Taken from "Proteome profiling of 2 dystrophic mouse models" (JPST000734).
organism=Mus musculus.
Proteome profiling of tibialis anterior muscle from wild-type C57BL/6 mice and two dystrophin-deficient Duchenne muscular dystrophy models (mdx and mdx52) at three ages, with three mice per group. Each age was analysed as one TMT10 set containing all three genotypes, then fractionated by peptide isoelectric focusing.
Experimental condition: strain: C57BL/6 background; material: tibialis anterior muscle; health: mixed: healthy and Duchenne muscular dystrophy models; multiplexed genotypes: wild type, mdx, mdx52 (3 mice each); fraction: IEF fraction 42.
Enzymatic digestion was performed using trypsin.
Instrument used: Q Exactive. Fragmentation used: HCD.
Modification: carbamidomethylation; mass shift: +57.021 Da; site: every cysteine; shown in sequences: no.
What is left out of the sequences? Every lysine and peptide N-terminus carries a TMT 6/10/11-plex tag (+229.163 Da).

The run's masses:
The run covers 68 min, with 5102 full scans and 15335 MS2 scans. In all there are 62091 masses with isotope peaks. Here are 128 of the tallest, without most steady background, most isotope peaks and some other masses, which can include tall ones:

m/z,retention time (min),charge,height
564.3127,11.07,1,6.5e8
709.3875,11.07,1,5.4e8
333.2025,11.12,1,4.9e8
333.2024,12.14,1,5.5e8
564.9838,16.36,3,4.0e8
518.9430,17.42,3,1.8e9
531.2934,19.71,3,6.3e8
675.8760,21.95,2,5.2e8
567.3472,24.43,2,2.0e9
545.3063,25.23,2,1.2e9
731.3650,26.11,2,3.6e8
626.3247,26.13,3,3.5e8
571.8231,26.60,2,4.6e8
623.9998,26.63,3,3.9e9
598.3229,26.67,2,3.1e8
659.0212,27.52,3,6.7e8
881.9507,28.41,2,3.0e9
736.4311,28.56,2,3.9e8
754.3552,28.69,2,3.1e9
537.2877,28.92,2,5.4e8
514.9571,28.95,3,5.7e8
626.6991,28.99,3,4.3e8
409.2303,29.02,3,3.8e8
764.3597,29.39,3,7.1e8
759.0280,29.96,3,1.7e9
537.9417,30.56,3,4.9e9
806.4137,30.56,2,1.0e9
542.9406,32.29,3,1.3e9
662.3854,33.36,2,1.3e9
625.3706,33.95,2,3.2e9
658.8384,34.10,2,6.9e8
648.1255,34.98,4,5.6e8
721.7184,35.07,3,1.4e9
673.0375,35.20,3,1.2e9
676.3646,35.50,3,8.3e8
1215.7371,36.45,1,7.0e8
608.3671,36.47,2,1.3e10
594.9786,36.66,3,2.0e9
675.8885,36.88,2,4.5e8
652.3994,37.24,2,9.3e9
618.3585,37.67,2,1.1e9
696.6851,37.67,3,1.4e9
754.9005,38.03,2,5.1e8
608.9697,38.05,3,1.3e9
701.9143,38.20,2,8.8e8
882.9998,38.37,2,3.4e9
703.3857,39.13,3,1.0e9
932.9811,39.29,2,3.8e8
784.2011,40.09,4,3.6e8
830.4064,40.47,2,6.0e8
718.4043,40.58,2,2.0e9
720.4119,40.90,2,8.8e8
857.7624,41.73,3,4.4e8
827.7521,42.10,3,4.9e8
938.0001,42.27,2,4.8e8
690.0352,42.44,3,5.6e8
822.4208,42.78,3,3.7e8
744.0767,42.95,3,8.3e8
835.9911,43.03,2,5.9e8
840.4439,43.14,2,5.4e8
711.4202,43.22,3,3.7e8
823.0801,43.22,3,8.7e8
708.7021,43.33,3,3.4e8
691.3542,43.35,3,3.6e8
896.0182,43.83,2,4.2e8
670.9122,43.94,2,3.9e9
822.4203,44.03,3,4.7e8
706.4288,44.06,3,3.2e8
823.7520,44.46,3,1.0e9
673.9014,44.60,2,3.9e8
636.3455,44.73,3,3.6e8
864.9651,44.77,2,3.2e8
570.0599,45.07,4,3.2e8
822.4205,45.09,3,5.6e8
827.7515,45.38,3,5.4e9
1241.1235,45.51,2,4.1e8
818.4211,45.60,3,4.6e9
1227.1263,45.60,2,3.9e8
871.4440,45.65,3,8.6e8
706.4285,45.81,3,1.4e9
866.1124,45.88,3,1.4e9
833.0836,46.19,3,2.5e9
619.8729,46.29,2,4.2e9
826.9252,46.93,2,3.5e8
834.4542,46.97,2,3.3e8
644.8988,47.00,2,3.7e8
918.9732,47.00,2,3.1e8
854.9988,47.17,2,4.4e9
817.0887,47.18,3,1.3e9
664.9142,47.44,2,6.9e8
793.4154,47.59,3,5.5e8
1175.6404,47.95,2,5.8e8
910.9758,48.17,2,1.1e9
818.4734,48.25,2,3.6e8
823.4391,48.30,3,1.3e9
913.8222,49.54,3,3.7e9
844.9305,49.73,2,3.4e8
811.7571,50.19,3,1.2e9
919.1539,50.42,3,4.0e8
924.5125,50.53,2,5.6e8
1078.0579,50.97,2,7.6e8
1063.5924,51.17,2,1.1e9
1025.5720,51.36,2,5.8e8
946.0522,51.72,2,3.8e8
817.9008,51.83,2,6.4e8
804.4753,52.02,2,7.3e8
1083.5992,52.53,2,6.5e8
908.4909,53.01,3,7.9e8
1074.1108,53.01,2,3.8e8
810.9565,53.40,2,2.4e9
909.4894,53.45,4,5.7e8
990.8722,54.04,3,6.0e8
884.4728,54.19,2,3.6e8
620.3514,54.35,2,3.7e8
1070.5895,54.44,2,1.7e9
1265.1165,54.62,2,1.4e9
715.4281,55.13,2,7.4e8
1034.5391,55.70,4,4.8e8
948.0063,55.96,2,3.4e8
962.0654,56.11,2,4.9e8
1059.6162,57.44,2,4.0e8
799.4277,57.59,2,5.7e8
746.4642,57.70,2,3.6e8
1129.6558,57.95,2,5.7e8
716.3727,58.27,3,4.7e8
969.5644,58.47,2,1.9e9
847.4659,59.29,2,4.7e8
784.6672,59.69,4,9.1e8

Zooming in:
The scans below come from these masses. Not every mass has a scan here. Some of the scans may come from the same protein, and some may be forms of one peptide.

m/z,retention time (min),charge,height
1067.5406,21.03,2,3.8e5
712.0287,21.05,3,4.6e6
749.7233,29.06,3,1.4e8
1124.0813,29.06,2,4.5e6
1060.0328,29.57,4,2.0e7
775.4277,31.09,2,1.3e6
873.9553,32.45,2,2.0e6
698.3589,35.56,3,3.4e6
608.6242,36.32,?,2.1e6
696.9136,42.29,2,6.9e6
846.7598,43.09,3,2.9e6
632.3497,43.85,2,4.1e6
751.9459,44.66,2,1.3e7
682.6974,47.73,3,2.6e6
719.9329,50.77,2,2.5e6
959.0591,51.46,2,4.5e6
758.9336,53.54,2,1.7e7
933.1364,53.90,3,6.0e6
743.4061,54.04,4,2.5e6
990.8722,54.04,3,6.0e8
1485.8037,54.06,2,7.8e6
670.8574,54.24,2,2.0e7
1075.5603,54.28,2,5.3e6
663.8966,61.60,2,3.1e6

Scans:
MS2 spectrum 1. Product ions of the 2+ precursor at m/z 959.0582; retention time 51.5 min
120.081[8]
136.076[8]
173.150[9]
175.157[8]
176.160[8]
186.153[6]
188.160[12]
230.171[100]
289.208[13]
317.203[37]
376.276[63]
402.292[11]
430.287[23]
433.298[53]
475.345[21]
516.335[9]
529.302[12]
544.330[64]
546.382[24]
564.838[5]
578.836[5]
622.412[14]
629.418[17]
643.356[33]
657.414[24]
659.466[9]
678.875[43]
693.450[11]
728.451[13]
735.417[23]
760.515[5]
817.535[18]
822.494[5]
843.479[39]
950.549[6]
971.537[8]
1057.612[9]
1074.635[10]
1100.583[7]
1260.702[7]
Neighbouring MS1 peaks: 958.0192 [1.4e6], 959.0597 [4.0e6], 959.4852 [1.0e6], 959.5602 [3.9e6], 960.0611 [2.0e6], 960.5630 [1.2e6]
Best hit: SLNIADQEGTLLGK
Reliability: 99%
Source protein: SURP and G-patch domain-containing protein 2 (Sugp2, Q8CH09)
Fragment assignments: 230.171 -> intact tag, 289.208 -> a_1, 317.203 -> b_1, 376.276 -> y_1, 402.292 -> a_2, 430.287 -> b_2, 433.298 -> y_2, 516.335 -> a_3, 544.330 -> b_3, 546.382 -> y_3, 629.418 -> a_4, 657.414 -> b_4, 659.466 -> y_4, 728.451 -> b_5, 735.417 -> y_12-H2O++, 760.515 -> y_5, 817.535 -> y_6, 843.479 -> b_6, 950.549 -> precursor-NH3++, 971.537 -> b_7, 1057.612 -> y_8-NH3, 1074.635 -> y_8, 1100.583 -> b_8, 1260.702 -> y_10

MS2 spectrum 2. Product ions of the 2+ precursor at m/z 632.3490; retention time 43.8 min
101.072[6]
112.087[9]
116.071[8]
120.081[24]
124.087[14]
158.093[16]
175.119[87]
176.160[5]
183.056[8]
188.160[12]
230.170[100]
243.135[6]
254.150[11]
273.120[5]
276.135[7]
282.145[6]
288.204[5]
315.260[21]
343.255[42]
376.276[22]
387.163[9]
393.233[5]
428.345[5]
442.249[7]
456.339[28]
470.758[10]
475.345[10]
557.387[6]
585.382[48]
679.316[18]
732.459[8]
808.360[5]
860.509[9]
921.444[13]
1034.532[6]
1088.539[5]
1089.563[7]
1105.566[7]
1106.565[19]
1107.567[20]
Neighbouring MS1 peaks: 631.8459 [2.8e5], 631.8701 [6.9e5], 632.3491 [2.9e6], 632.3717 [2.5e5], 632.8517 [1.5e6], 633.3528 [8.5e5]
Best hit: LLEFQNDR
Reliability: 99%
Source protein: Ferritin light chain 1 (Ftl1, P29391)
Fragment assignments: 101.072 -> imm Q, 112.087 -> imm R-NH3, 120.081 -> imm F, 158.093 -> y_1-NH3, 175.119 -> y_1, 230.170 -> intact tag, 243.135 -> int(LE), 273.120 -> y_2-NH3, 276.135 -> int(FQ), 315.260 -> a_1, 343.255 -> b_1, 387.163 -> y_3-NH3, 428.345 -> a_2, 456.339 -> b_2, 557.387 -> a_3, 585.382 -> b_3, 679.316 -> y_5, 808.360 -> y_6, 860.509 -> b_5, 921.444 -> y_7

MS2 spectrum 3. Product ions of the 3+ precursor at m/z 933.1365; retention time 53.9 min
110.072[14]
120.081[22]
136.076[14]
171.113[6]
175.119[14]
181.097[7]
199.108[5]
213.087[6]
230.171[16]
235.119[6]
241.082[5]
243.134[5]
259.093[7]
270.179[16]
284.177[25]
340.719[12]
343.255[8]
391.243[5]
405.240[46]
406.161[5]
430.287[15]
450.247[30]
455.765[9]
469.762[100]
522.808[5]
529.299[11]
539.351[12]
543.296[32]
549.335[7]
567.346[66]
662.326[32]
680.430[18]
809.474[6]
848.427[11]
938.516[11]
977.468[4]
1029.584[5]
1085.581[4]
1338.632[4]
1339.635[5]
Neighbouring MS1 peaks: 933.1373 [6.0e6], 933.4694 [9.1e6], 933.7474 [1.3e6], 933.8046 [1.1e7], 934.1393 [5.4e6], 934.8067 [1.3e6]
Best hit: LSHIEEFISSSPTYESVPDFQR
Reliability: 99%
Source protein: AMP deaminase 1 (Ampd1, Q3V1D3)
Fragment assignments: 110.072 -> imm H, 120.081 -> imm F, 136.076 -> imm Y, 171.113 -> int(PT-CO), 175.119 -> y_1, 181.097 -> int(PT-H2O), 199.108 -> int(PT), 213.087 -> int(PD), 230.171 -> intact tag, 241.082 -> int(EE-H2O), 243.134 -> int(IE), 259.093 -> int(EE), 284.177 -> b_3++, 340.719 -> b_4++, 343.255 -> b_1, 405.240 -> b_5++, 406.161 -> int(EEF), 430.287 -> b_2, 450.247 -> y_3, 469.762 -> b_6++, 539.351 -> a_3, 543.296 -> b_7++, 549.335 -> b_3-H2O, 567.346 -> b_3, 662.326 -> y_5, 680.430 -> b_4, 809.474 -> b_5, 848.427 -> y_7, 938.516 -> b_6, 977.468 -> y_8, 1085.581 -> b_7, 1338.632 -> y_11, 1339.635 -> y_11 iso1

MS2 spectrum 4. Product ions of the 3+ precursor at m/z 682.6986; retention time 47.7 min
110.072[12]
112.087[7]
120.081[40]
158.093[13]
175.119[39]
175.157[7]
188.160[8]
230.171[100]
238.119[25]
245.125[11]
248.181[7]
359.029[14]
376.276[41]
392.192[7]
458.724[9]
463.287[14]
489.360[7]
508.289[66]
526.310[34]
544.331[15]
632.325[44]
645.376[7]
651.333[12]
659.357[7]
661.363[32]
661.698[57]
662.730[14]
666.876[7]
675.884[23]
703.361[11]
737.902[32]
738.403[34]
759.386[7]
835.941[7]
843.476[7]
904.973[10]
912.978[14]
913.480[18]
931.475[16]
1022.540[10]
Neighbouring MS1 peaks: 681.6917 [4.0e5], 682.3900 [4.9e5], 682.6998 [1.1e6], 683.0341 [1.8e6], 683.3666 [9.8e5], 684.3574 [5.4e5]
Best hit: M[Oxidation]GFDAIDKADVFSR
Reliability: 90%
Source protein: SURP and G-patch domain-containing protein 2 (Sugp2, Q8CH09)
Fragment assignments: 112.087 -> imm R-NH3, 120.081 -> imm F, 158.093 -> y_1-NH3, 175.119 -> y_1, 230.171 -> intact tag, 245.125 -> y_2-NH3, 392.192 -> y_3-NH3, 508.289 -> y_4, 526.310 -> y_7++, 544.331 -> int(DKA), 632.325 -> b_4-CH4SO, 659.357 -> int(DKAD), 661.363 -> precursor-CH4SO+++, 661.698 -> precursor-CH4SO+++ iso1, 666.876 -> y_10-H2O++, 675.884 -> y_10++, 703.361 -> b_5-CH4SO, 931.475 -> b_7-CH4SO

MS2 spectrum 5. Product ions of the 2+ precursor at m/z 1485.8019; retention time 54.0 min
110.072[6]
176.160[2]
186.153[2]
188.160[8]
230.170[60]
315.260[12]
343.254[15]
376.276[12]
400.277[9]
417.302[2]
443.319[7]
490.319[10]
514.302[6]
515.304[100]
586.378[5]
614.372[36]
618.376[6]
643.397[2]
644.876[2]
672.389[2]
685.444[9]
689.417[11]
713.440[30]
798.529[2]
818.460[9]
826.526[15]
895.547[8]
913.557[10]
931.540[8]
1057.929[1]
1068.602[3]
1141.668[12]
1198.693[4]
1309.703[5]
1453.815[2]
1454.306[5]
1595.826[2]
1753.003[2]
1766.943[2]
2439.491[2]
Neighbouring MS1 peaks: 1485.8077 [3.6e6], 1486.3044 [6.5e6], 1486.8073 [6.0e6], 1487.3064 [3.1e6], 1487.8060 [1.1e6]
Best hit: IGDVVLSIDGISAQGM[Oxidation]THLEAQNK
Reliability: 99%
Source protein: PDZ and LIM domain protein 5 (Pdlim5, Q8CI51)
Fragment assignments: 110.072 -> imm H, 230.170 -> intact tag, 315.260 -> a_1, 343.254 -> b_1, 376.276 -> y_1, 400.277 -> b_2, 490.319 -> y_2, 515.304 -> b_3, 586.378 -> a_4, 614.372 -> b_4, 618.376 -> y_3, 672.389 -> y_4-NH3, 685.444 -> a_5, 689.417 -> y_4, 713.440 -> b_5, 798.529 -> a_6, 818.460 -> y_5, 826.526 -> b_6, 895.547 -> b_7-H2O, 913.557 -> b_7, 931.540 -> y_6, 1068.602 -> y_7, 1141.668 -> b_9, 1198.693 -> b_10, 1309.703 -> y_10-CH4SO, 1453.815 -> precursor-CH4SO++, 1454.306 -> precursor-CH4SO++ iso1

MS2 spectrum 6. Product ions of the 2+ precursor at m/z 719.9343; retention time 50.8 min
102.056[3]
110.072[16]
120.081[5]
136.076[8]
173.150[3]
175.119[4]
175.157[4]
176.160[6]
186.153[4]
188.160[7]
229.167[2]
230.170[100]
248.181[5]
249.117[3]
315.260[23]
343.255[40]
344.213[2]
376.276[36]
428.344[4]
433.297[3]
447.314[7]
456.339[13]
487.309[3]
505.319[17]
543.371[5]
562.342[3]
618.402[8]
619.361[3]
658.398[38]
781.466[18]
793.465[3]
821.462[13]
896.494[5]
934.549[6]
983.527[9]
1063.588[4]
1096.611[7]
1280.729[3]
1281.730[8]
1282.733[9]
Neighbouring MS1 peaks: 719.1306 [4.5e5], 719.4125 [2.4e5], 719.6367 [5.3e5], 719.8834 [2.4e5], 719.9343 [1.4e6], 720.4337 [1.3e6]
Best hit: LLSDYIEK
Reliability: 99%
Source protein: Cerebral cavernous malformations protein 2 homolog (Ccm2, Q8K2Y9)
Fragment assignments: 102.056 -> imm E, 136.076 -> imm Y, 230.170 -> intact tag, 315.260 -> a_1, 343.255 -> b_1, 376.276 -> y_1, 428.344 -> a_2, 456.339 -> b_2, 487.309 -> y_2-H2O, 505.319 -> y_2, 543.371 -> b_3, 618.402 -> y_3, 658.398 -> b_4, 781.466 -> y_4, 793.465 -> a_5, 821.462 -> b_5, 896.494 -> y_5, 934.549 -> b_6, 983.527 -> y_6, 1063.588 -> b_7, 1096.611 -> y_7

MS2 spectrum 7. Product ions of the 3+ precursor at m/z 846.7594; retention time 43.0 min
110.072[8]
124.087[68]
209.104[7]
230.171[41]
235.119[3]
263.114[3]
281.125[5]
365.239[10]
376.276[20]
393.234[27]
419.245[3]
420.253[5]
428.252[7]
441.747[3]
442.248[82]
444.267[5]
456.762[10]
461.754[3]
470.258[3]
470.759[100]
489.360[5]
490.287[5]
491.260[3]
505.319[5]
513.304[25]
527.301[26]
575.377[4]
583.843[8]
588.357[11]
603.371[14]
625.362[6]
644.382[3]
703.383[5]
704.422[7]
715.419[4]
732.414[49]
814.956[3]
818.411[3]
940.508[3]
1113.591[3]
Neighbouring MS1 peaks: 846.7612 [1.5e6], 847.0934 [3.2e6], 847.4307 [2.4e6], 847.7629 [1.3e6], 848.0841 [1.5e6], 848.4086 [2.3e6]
Best hit: VDISAPDM[Oxidation]DVHGPDW[Dioxidation]HLK
Reliability: 30%
Not ruled out: anything else - 70%
Source protein: AHNAK nucleoprotein (Ahnak, E9Q616), if the peptide is right
Fragment assignments: 110.072 -> imm H, 230.171 -> intact tag, 376.276 -> y_1, 444.267 -> b_2, 489.360 -> y_2, 644.382 -> b_4, 715.419 -> b_5, 1113.591 -> y_7

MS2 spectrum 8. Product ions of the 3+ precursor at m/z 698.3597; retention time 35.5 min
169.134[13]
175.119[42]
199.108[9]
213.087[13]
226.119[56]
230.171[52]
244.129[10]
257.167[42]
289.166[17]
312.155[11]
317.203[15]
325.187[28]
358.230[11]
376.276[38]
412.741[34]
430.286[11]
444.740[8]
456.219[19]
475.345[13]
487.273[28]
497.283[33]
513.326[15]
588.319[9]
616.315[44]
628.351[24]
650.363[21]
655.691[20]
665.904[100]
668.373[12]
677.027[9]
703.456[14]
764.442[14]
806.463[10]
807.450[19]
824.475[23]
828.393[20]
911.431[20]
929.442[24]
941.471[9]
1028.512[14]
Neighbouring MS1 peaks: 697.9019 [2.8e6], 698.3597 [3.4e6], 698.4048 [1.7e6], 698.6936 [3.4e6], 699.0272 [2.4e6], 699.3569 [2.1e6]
Best hit: GAEEM[Oxidation]ETVIPVDVM[Oxidation]RR
Reliability: 90%
Source protein: Parkinson disease protein 7 homolog (Park7, Q99LX0)
Fragment assignments: 175.119 -> y_1, 230.171 -> intact tag, 257.167 -> y_4-CH4SO++, 289.166 -> y_4++, 358.230 -> b_2, 412.741 -> y_7-CH4SO++, 444.740 -> y_7++, 487.273 -> b_3, 513.326 -> y_4-CH4SO, 588.319 -> a_4, 616.315 -> b_4, 628.351 -> y_5-CH4SO, 677.027 -> precursor-CH4SO+++, 824.475 -> y_7-CH4SO, 828.393 -> b_6-CH4SO, 929.442 -> b_7-CH4SO, 1028.512 -> b_8-CH4SO

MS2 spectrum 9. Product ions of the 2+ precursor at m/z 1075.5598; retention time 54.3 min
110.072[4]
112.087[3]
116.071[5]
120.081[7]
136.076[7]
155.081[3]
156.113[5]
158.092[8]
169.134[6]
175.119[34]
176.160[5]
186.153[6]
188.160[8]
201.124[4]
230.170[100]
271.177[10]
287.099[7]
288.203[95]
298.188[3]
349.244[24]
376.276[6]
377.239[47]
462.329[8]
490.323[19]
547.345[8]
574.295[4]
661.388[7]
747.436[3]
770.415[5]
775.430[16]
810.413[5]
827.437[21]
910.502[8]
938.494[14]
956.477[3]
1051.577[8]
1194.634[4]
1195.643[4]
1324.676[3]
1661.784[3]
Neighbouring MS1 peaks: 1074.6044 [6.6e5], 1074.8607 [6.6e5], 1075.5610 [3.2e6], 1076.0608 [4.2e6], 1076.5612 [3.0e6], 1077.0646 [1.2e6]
Best hit: FLGNNYLE[Methyl]EGPVGNDIR
Reliability: 90%
Source protein: AMP deaminase 1 (Ampd1, Q3V1D3)
Fragment assignments: 112.087 -> imm R-NH3, 120.081 -> imm F, 136.076 -> imm Y, 155.081 -> int(GP), 158.092 -> y_1-NH3, 175.119 -> y_1, 230.170 -> intact tag, 271.177 -> y_2-NH3, 287.099 -> int(GND), 288.203 -> y_2, 349.244 -> a_1, 377.239 -> b_1, 462.329 -> a_2, 490.323 -> b_2, 547.345 -> b_3, 574.295 -> y_5, 661.388 -> b_4, 747.436 -> a_5, 770.415 -> y_7, 775.430 -> b_5, 810.413 -> y_8-NH3, 827.437 -> y_8, 910.502 -> a_6, 938.494 -> b_6, 956.477 -> y_9, 1051.577 -> b_7, 1194.634 -> b_8, 1195.643 -> b_8 iso1

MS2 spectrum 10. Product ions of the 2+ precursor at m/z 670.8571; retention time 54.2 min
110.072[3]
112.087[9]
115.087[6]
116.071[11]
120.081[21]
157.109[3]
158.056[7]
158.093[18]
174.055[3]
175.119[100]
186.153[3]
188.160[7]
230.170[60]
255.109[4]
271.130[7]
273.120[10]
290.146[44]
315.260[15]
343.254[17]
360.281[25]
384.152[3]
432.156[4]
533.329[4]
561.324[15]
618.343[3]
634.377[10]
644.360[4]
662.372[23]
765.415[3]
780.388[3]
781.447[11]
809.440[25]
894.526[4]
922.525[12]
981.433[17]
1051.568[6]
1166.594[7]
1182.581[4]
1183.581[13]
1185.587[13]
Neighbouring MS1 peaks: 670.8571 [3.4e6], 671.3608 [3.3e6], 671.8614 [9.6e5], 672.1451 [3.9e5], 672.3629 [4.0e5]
Best hit: LW[Dioxidation]TFLEDR
Reliability: 90%
Source protein: Actin-histidine N-methyltransferase (Setd3, Q91WC0)
Fragment assignments: 112.087 -> imm R-NH3, 120.081 -> imm F, 157.109 -> y_1-H2O, 158.093 -> y_1-NH3, 175.119 -> y_1, 230.170 -> intact tag, 273.120 -> y_2-NH3, 290.146 -> y_2, 315.260 -> a_1, 343.254 -> b_1, 533.329 -> a_2, 561.324 -> b_2, 634.377 -> a_3, 644.360 -> b_3-H2O, 662.372 -> b_3, 780.388 -> y_6, 781.447 -> a_4, 809.440 -> b_4, 894.526 -> a_5, 922.525 -> b_5, 981.433 -> y_7-NH3, 1051.568 -> b_6, 1166.594 -> b_7

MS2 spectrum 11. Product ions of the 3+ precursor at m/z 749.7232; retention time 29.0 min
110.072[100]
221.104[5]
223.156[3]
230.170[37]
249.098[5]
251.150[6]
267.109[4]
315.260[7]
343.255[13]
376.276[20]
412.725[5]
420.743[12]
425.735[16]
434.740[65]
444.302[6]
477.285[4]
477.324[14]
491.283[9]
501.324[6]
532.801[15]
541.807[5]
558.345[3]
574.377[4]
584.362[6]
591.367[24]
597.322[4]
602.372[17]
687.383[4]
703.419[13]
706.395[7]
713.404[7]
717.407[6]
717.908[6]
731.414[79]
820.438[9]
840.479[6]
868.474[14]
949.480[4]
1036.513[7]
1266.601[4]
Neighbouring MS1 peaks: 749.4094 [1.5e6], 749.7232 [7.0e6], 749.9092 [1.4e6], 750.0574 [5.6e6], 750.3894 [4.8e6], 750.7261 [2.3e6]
Best hit: ITGTEHLTESENDNTK
Reliability: 99%
Source protein: PDZ and LIM domain protein 5 (Pdlim5, Q8CI51)
Fragment assignments: 110.072 -> imm H, 223.156 -> int(HL-CO), 230.170 -> intact tag, 249.098 -> int(EH-H2O), 251.150 -> int(HL), 267.109 -> int(EH), 315.260 -> a_1, 343.255 -> b_1, 376.276 -> y_1, 425.735 -> b_6-H2O++, 434.740 -> b_6++, 444.302 -> b_2, 477.324 -> y_2, 491.283 -> b_7++, 501.324 -> b_3, 532.801 -> b_8-H2O++, 541.807 -> b_8++, 574.377 -> a_4, 584.362 -> b_4-H2O, 591.367 -> y_3, 597.322 -> b_9-H2O++, 602.372 -> b_4, 703.419 -> a_5, 706.395 -> y_4, 713.404 -> b_5-H2O, 731.414 -> b_5, 820.438 -> y_5, 840.479 -> a_6, 868.474 -> b_6, 949.480 -> y_6, 1036.513 -> y_7, 1266.601 -> y_9

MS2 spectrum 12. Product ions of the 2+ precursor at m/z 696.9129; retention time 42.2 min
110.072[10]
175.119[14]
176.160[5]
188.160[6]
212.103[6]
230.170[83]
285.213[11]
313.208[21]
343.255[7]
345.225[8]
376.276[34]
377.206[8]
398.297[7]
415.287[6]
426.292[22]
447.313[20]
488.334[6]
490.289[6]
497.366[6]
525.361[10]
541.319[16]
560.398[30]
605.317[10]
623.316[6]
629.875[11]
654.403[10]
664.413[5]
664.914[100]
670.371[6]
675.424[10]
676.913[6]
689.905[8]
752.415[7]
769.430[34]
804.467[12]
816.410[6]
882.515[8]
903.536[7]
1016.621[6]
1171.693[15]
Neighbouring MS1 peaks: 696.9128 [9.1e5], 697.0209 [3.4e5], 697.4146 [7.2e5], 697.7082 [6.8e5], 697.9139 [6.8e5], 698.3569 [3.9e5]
Best hit: M[Oxidation]LVEDIAK
Reliability: 99%
Source protein: Glutathione hydrolase 5 proenzyme (Ggt5, Q9Z2A9)
Fragment assignments: 230.170 -> intact tag, 376.276 -> y_1, 377.206 -> b_1, 426.292 -> b_2-CH4SO, 447.313 -> y_2, 490.289 -> b_2, 525.361 -> b_3-CH4SO, 560.398 -> y_3, 654.403 -> b_4-CH4SO, 664.914 -> precursor-CH4SO++, 675.424 -> y_4, 769.430 -> b_5-CH4SO, 804.467 -> y_5, 882.515 -> b_6-CH4SO, 903.536 -> y_6, 1016.621 -> y_7

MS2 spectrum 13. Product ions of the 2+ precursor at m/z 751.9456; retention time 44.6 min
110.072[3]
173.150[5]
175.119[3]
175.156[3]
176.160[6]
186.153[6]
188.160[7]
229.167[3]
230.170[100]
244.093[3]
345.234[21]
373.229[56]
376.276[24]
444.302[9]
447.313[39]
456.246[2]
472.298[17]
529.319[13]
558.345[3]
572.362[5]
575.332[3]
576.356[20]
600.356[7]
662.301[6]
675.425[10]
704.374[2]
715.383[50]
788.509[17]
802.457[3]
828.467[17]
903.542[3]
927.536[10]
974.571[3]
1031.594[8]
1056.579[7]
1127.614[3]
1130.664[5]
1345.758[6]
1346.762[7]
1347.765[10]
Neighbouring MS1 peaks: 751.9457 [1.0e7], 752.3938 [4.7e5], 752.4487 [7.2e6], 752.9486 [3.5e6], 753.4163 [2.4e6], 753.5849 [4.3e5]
Best hit: E[Methyl]VGADLVEAK
Reliability: 90%
Source protein: AMP deaminase 1 (Ampd1, Q3V1D3)
Fragment assignments: 230.170 -> intact tag, 244.093 -> int(GAD), 345.234 -> a_1, 373.229 -> b_1, 376.276 -> y_1, 444.302 -> a_2, 447.313 -> y_2, 472.298 -> b_2, 529.319 -> b_3, 558.345 -> y_3-H2O, 572.362 -> a_4, 576.356 -> y_3, 600.356 -> b_4, 675.425 -> y_4, 715.383 -> b_5, 788.509 -> y_5, 828.467 -> b_6, 903.542 -> y_6, 927.536 -> b_7, 974.571 -> y_7, 1031.594 -> y_8, 1056.579 -> b_8, 1127.614 -> b_9, 1130.664 -> y_9

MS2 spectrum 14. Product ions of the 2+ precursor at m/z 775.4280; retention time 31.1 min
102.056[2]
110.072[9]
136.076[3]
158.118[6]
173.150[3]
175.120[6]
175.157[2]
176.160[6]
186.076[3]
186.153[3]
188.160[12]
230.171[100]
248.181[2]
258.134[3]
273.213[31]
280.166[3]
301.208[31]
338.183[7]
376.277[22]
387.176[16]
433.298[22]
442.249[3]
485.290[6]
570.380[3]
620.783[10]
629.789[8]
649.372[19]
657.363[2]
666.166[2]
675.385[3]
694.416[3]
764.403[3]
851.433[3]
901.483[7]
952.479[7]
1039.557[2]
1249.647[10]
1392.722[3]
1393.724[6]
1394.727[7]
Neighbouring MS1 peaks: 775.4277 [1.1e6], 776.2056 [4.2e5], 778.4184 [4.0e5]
Best hit: APSLTSDSEGK
Reliability: 99%
Source protein: Protein transport protein Sec16A (Sec16a, E9QAT4)
Fragment assignments: 102.056 -> imm E, 230.171 -> intact tag, 273.213 -> a_1, 301.208 -> b_1, 376.277 -> y_1, 433.298 -> y_2, 485.290 -> b_3, 649.372 -> y_4, 764.403 -> y_5, 851.433 -> y_6, 901.483 -> b_7, 952.479 -> y_7, 1249.647 -> y_10

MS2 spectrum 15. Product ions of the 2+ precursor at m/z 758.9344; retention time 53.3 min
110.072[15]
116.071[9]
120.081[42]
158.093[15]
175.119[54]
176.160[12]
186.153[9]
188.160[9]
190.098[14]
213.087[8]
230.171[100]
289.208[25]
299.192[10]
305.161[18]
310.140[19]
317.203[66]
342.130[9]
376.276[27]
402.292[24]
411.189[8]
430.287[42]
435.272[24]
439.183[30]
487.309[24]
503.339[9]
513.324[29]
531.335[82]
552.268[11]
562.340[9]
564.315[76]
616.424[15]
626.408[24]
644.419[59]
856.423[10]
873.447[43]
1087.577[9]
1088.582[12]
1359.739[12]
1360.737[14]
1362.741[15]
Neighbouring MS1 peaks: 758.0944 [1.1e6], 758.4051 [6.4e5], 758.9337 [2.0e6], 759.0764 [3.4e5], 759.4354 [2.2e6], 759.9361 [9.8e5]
Best hit: SITLPPDEIFR
Reliability: 99%
Source protein: 4'-phosphopantetheine phosphatase (Pank4, Q80YV4)
Fragment assignments: 120.081 -> imm F, 158.093 -> y_1-NH3, 175.119 -> y_1, 213.087 -> int(PD), 230.171 -> intact tag, 289.208 -> a_1, 305.161 -> y_2-NH3, 310.140 -> int(PPD), 317.203 -> b_1, 342.130 -> int(PDE), 402.292 -> a_2, 430.287 -> b_2, 435.272 -> y_3, 439.183 -> int(PPDE), 503.339 -> a_3, 513.324 -> b_3-H2O, 531.335 -> b_3, 552.268 -> int(PPDEI), 564.315 -> y_4, 616.424 -> a_4, 626.408 -> b_4-H2O, 644.419 -> b_4, 856.423 -> y_7-NH3, 873.447 -> y_7, 1087.577 -> y_9, 1088.582 -> y_9 iso1

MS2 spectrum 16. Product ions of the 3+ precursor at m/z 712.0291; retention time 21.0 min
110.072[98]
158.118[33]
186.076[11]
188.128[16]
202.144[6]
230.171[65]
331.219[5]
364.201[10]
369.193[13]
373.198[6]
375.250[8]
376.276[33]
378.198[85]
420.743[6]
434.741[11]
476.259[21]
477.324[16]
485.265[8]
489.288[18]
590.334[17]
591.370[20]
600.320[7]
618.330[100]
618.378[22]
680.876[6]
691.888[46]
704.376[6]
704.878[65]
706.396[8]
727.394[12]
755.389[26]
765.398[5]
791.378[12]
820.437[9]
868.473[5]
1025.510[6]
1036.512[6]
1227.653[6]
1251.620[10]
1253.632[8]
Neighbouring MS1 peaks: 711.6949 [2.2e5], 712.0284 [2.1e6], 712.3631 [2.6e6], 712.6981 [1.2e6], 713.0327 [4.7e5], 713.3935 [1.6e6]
Compared with scan 11, this peptide measures about 113.08 Da lighter. Shared peaks include scan 11's y_1, y_2, y_3, y_4, y_5 and y_7. Moved by the same mass, divided by the ion's charge: that scan's b_2 to 331.219 (b_1 here), b_4 to 489.288 (b_3 here), b_5 to 618.330 (b_4 here), b_6 to 755.389 (b_5 here), b_6++ to 378.198 (b_5++ here).
Best hit: TGTEHLTESENDNTK
Reliability: 99%
Source protein: PDZ and LIM domain protein 5 (Pdlim5, Q8CI51)
Fragment assignments: 110.072 -> imm H, 230.171 -> intact tag, 331.219 -> b_1, 369.193 -> b_5-H2O++, 376.276 -> y_1, 378.198 -> b_5++, 434.741 -> b_6++, 476.259 -> b_7-H2O++, 477.324 -> y_2, 485.265 -> b_7++, 489.288 -> b_3, 590.334 -> a_4, 591.370 -> y_3, 600.320 -> b_4-H2O, 618.330 -> b_4, 706.396 -> y_4, 727.394 -> a_5, 755.389 -> b_5, 820.437 -> y_5, 868.473 -> b_6, 1036.512 -> y_7

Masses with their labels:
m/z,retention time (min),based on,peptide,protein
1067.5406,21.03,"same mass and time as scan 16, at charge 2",TGTEHLTESENDNTK,Pdlim5
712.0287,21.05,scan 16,TGTEHLTESENDNTK,Pdlim5
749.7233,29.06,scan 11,ITGTEHLTESENDNTK,Pdlim5
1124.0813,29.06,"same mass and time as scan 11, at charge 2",ITGTEHLTESENDNTK,Pdlim5
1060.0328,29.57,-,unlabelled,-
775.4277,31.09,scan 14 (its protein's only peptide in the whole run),APSLTSDSEGK,Sec16a (rests on one peptide)
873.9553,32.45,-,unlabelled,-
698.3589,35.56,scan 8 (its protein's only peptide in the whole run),GAEEM[Oxidation]ETVIPVDVM[Oxidation]RR,Park7 (rests on one peptide)
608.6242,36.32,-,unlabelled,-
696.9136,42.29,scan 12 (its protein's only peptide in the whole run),M[Oxidation]LVEDIAK,Ggt5 (rests on one peptide)
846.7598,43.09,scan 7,VDISAPDM[Oxidation]DVHGPDW[Dioxidation]HLK (only a guess),"Ahnak, if the peptide is right"
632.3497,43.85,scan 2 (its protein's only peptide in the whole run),LLEFQNDR,Ftl1 (rests on one peptide)
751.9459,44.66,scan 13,E[Methyl]VGADLVEAK,Ampd1
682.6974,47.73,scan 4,M[Oxidation]GFDAIDKADVFSR,Sugp2
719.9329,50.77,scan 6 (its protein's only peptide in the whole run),LLSDYIEK,Ccm2 (rests on one peptide)
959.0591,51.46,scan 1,SLNIADQEGTLLGK,Sugp2
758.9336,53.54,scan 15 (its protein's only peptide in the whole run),SITLPPDEIFR,Pank4 (rests on one peptide)
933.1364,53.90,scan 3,LSHIEEFISSSPTYESVPDFQR,Ampd1
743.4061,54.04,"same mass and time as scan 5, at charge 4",IGDVVLSIDGISAQGM[Oxidation]THLEAQNK,Pdlim5
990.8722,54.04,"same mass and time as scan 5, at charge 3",IGDVVLSIDGISAQGM[Oxidation]THLEAQNK,Pdlim5
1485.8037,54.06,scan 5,IGDVVLSIDGISAQGM[Oxidation]THLEAQNK,Pdlim5
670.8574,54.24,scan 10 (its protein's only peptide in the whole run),LW[Dioxidation]TFLEDR,Setd3 (rests on one peptide)
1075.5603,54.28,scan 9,FLGNNYLE[Methyl]EGPVGNDIR,Ampd1
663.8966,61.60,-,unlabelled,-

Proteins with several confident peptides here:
- Scans 1 and 4: 2 peptides of SURP and G-patch domain-containing protein 2 (Sugp2, Q8CH09). These scans cover residues 206-219 and 304-317 of its 1067 residues.
- Scans 3, 9 and 13: 3 peptides of AMP deaminase 1 (Ampd1, Q3V1D3). These scans cover residues 94-115, 407-416 and 698-714 of its 745 residues.
- Scans 5, 11 and 16: 3 peptides of PDZ and LIM domain protein 5 (Pdlim5, Q8CI51). These scans cover residues 46-69 and 289-304 of its 591 residues.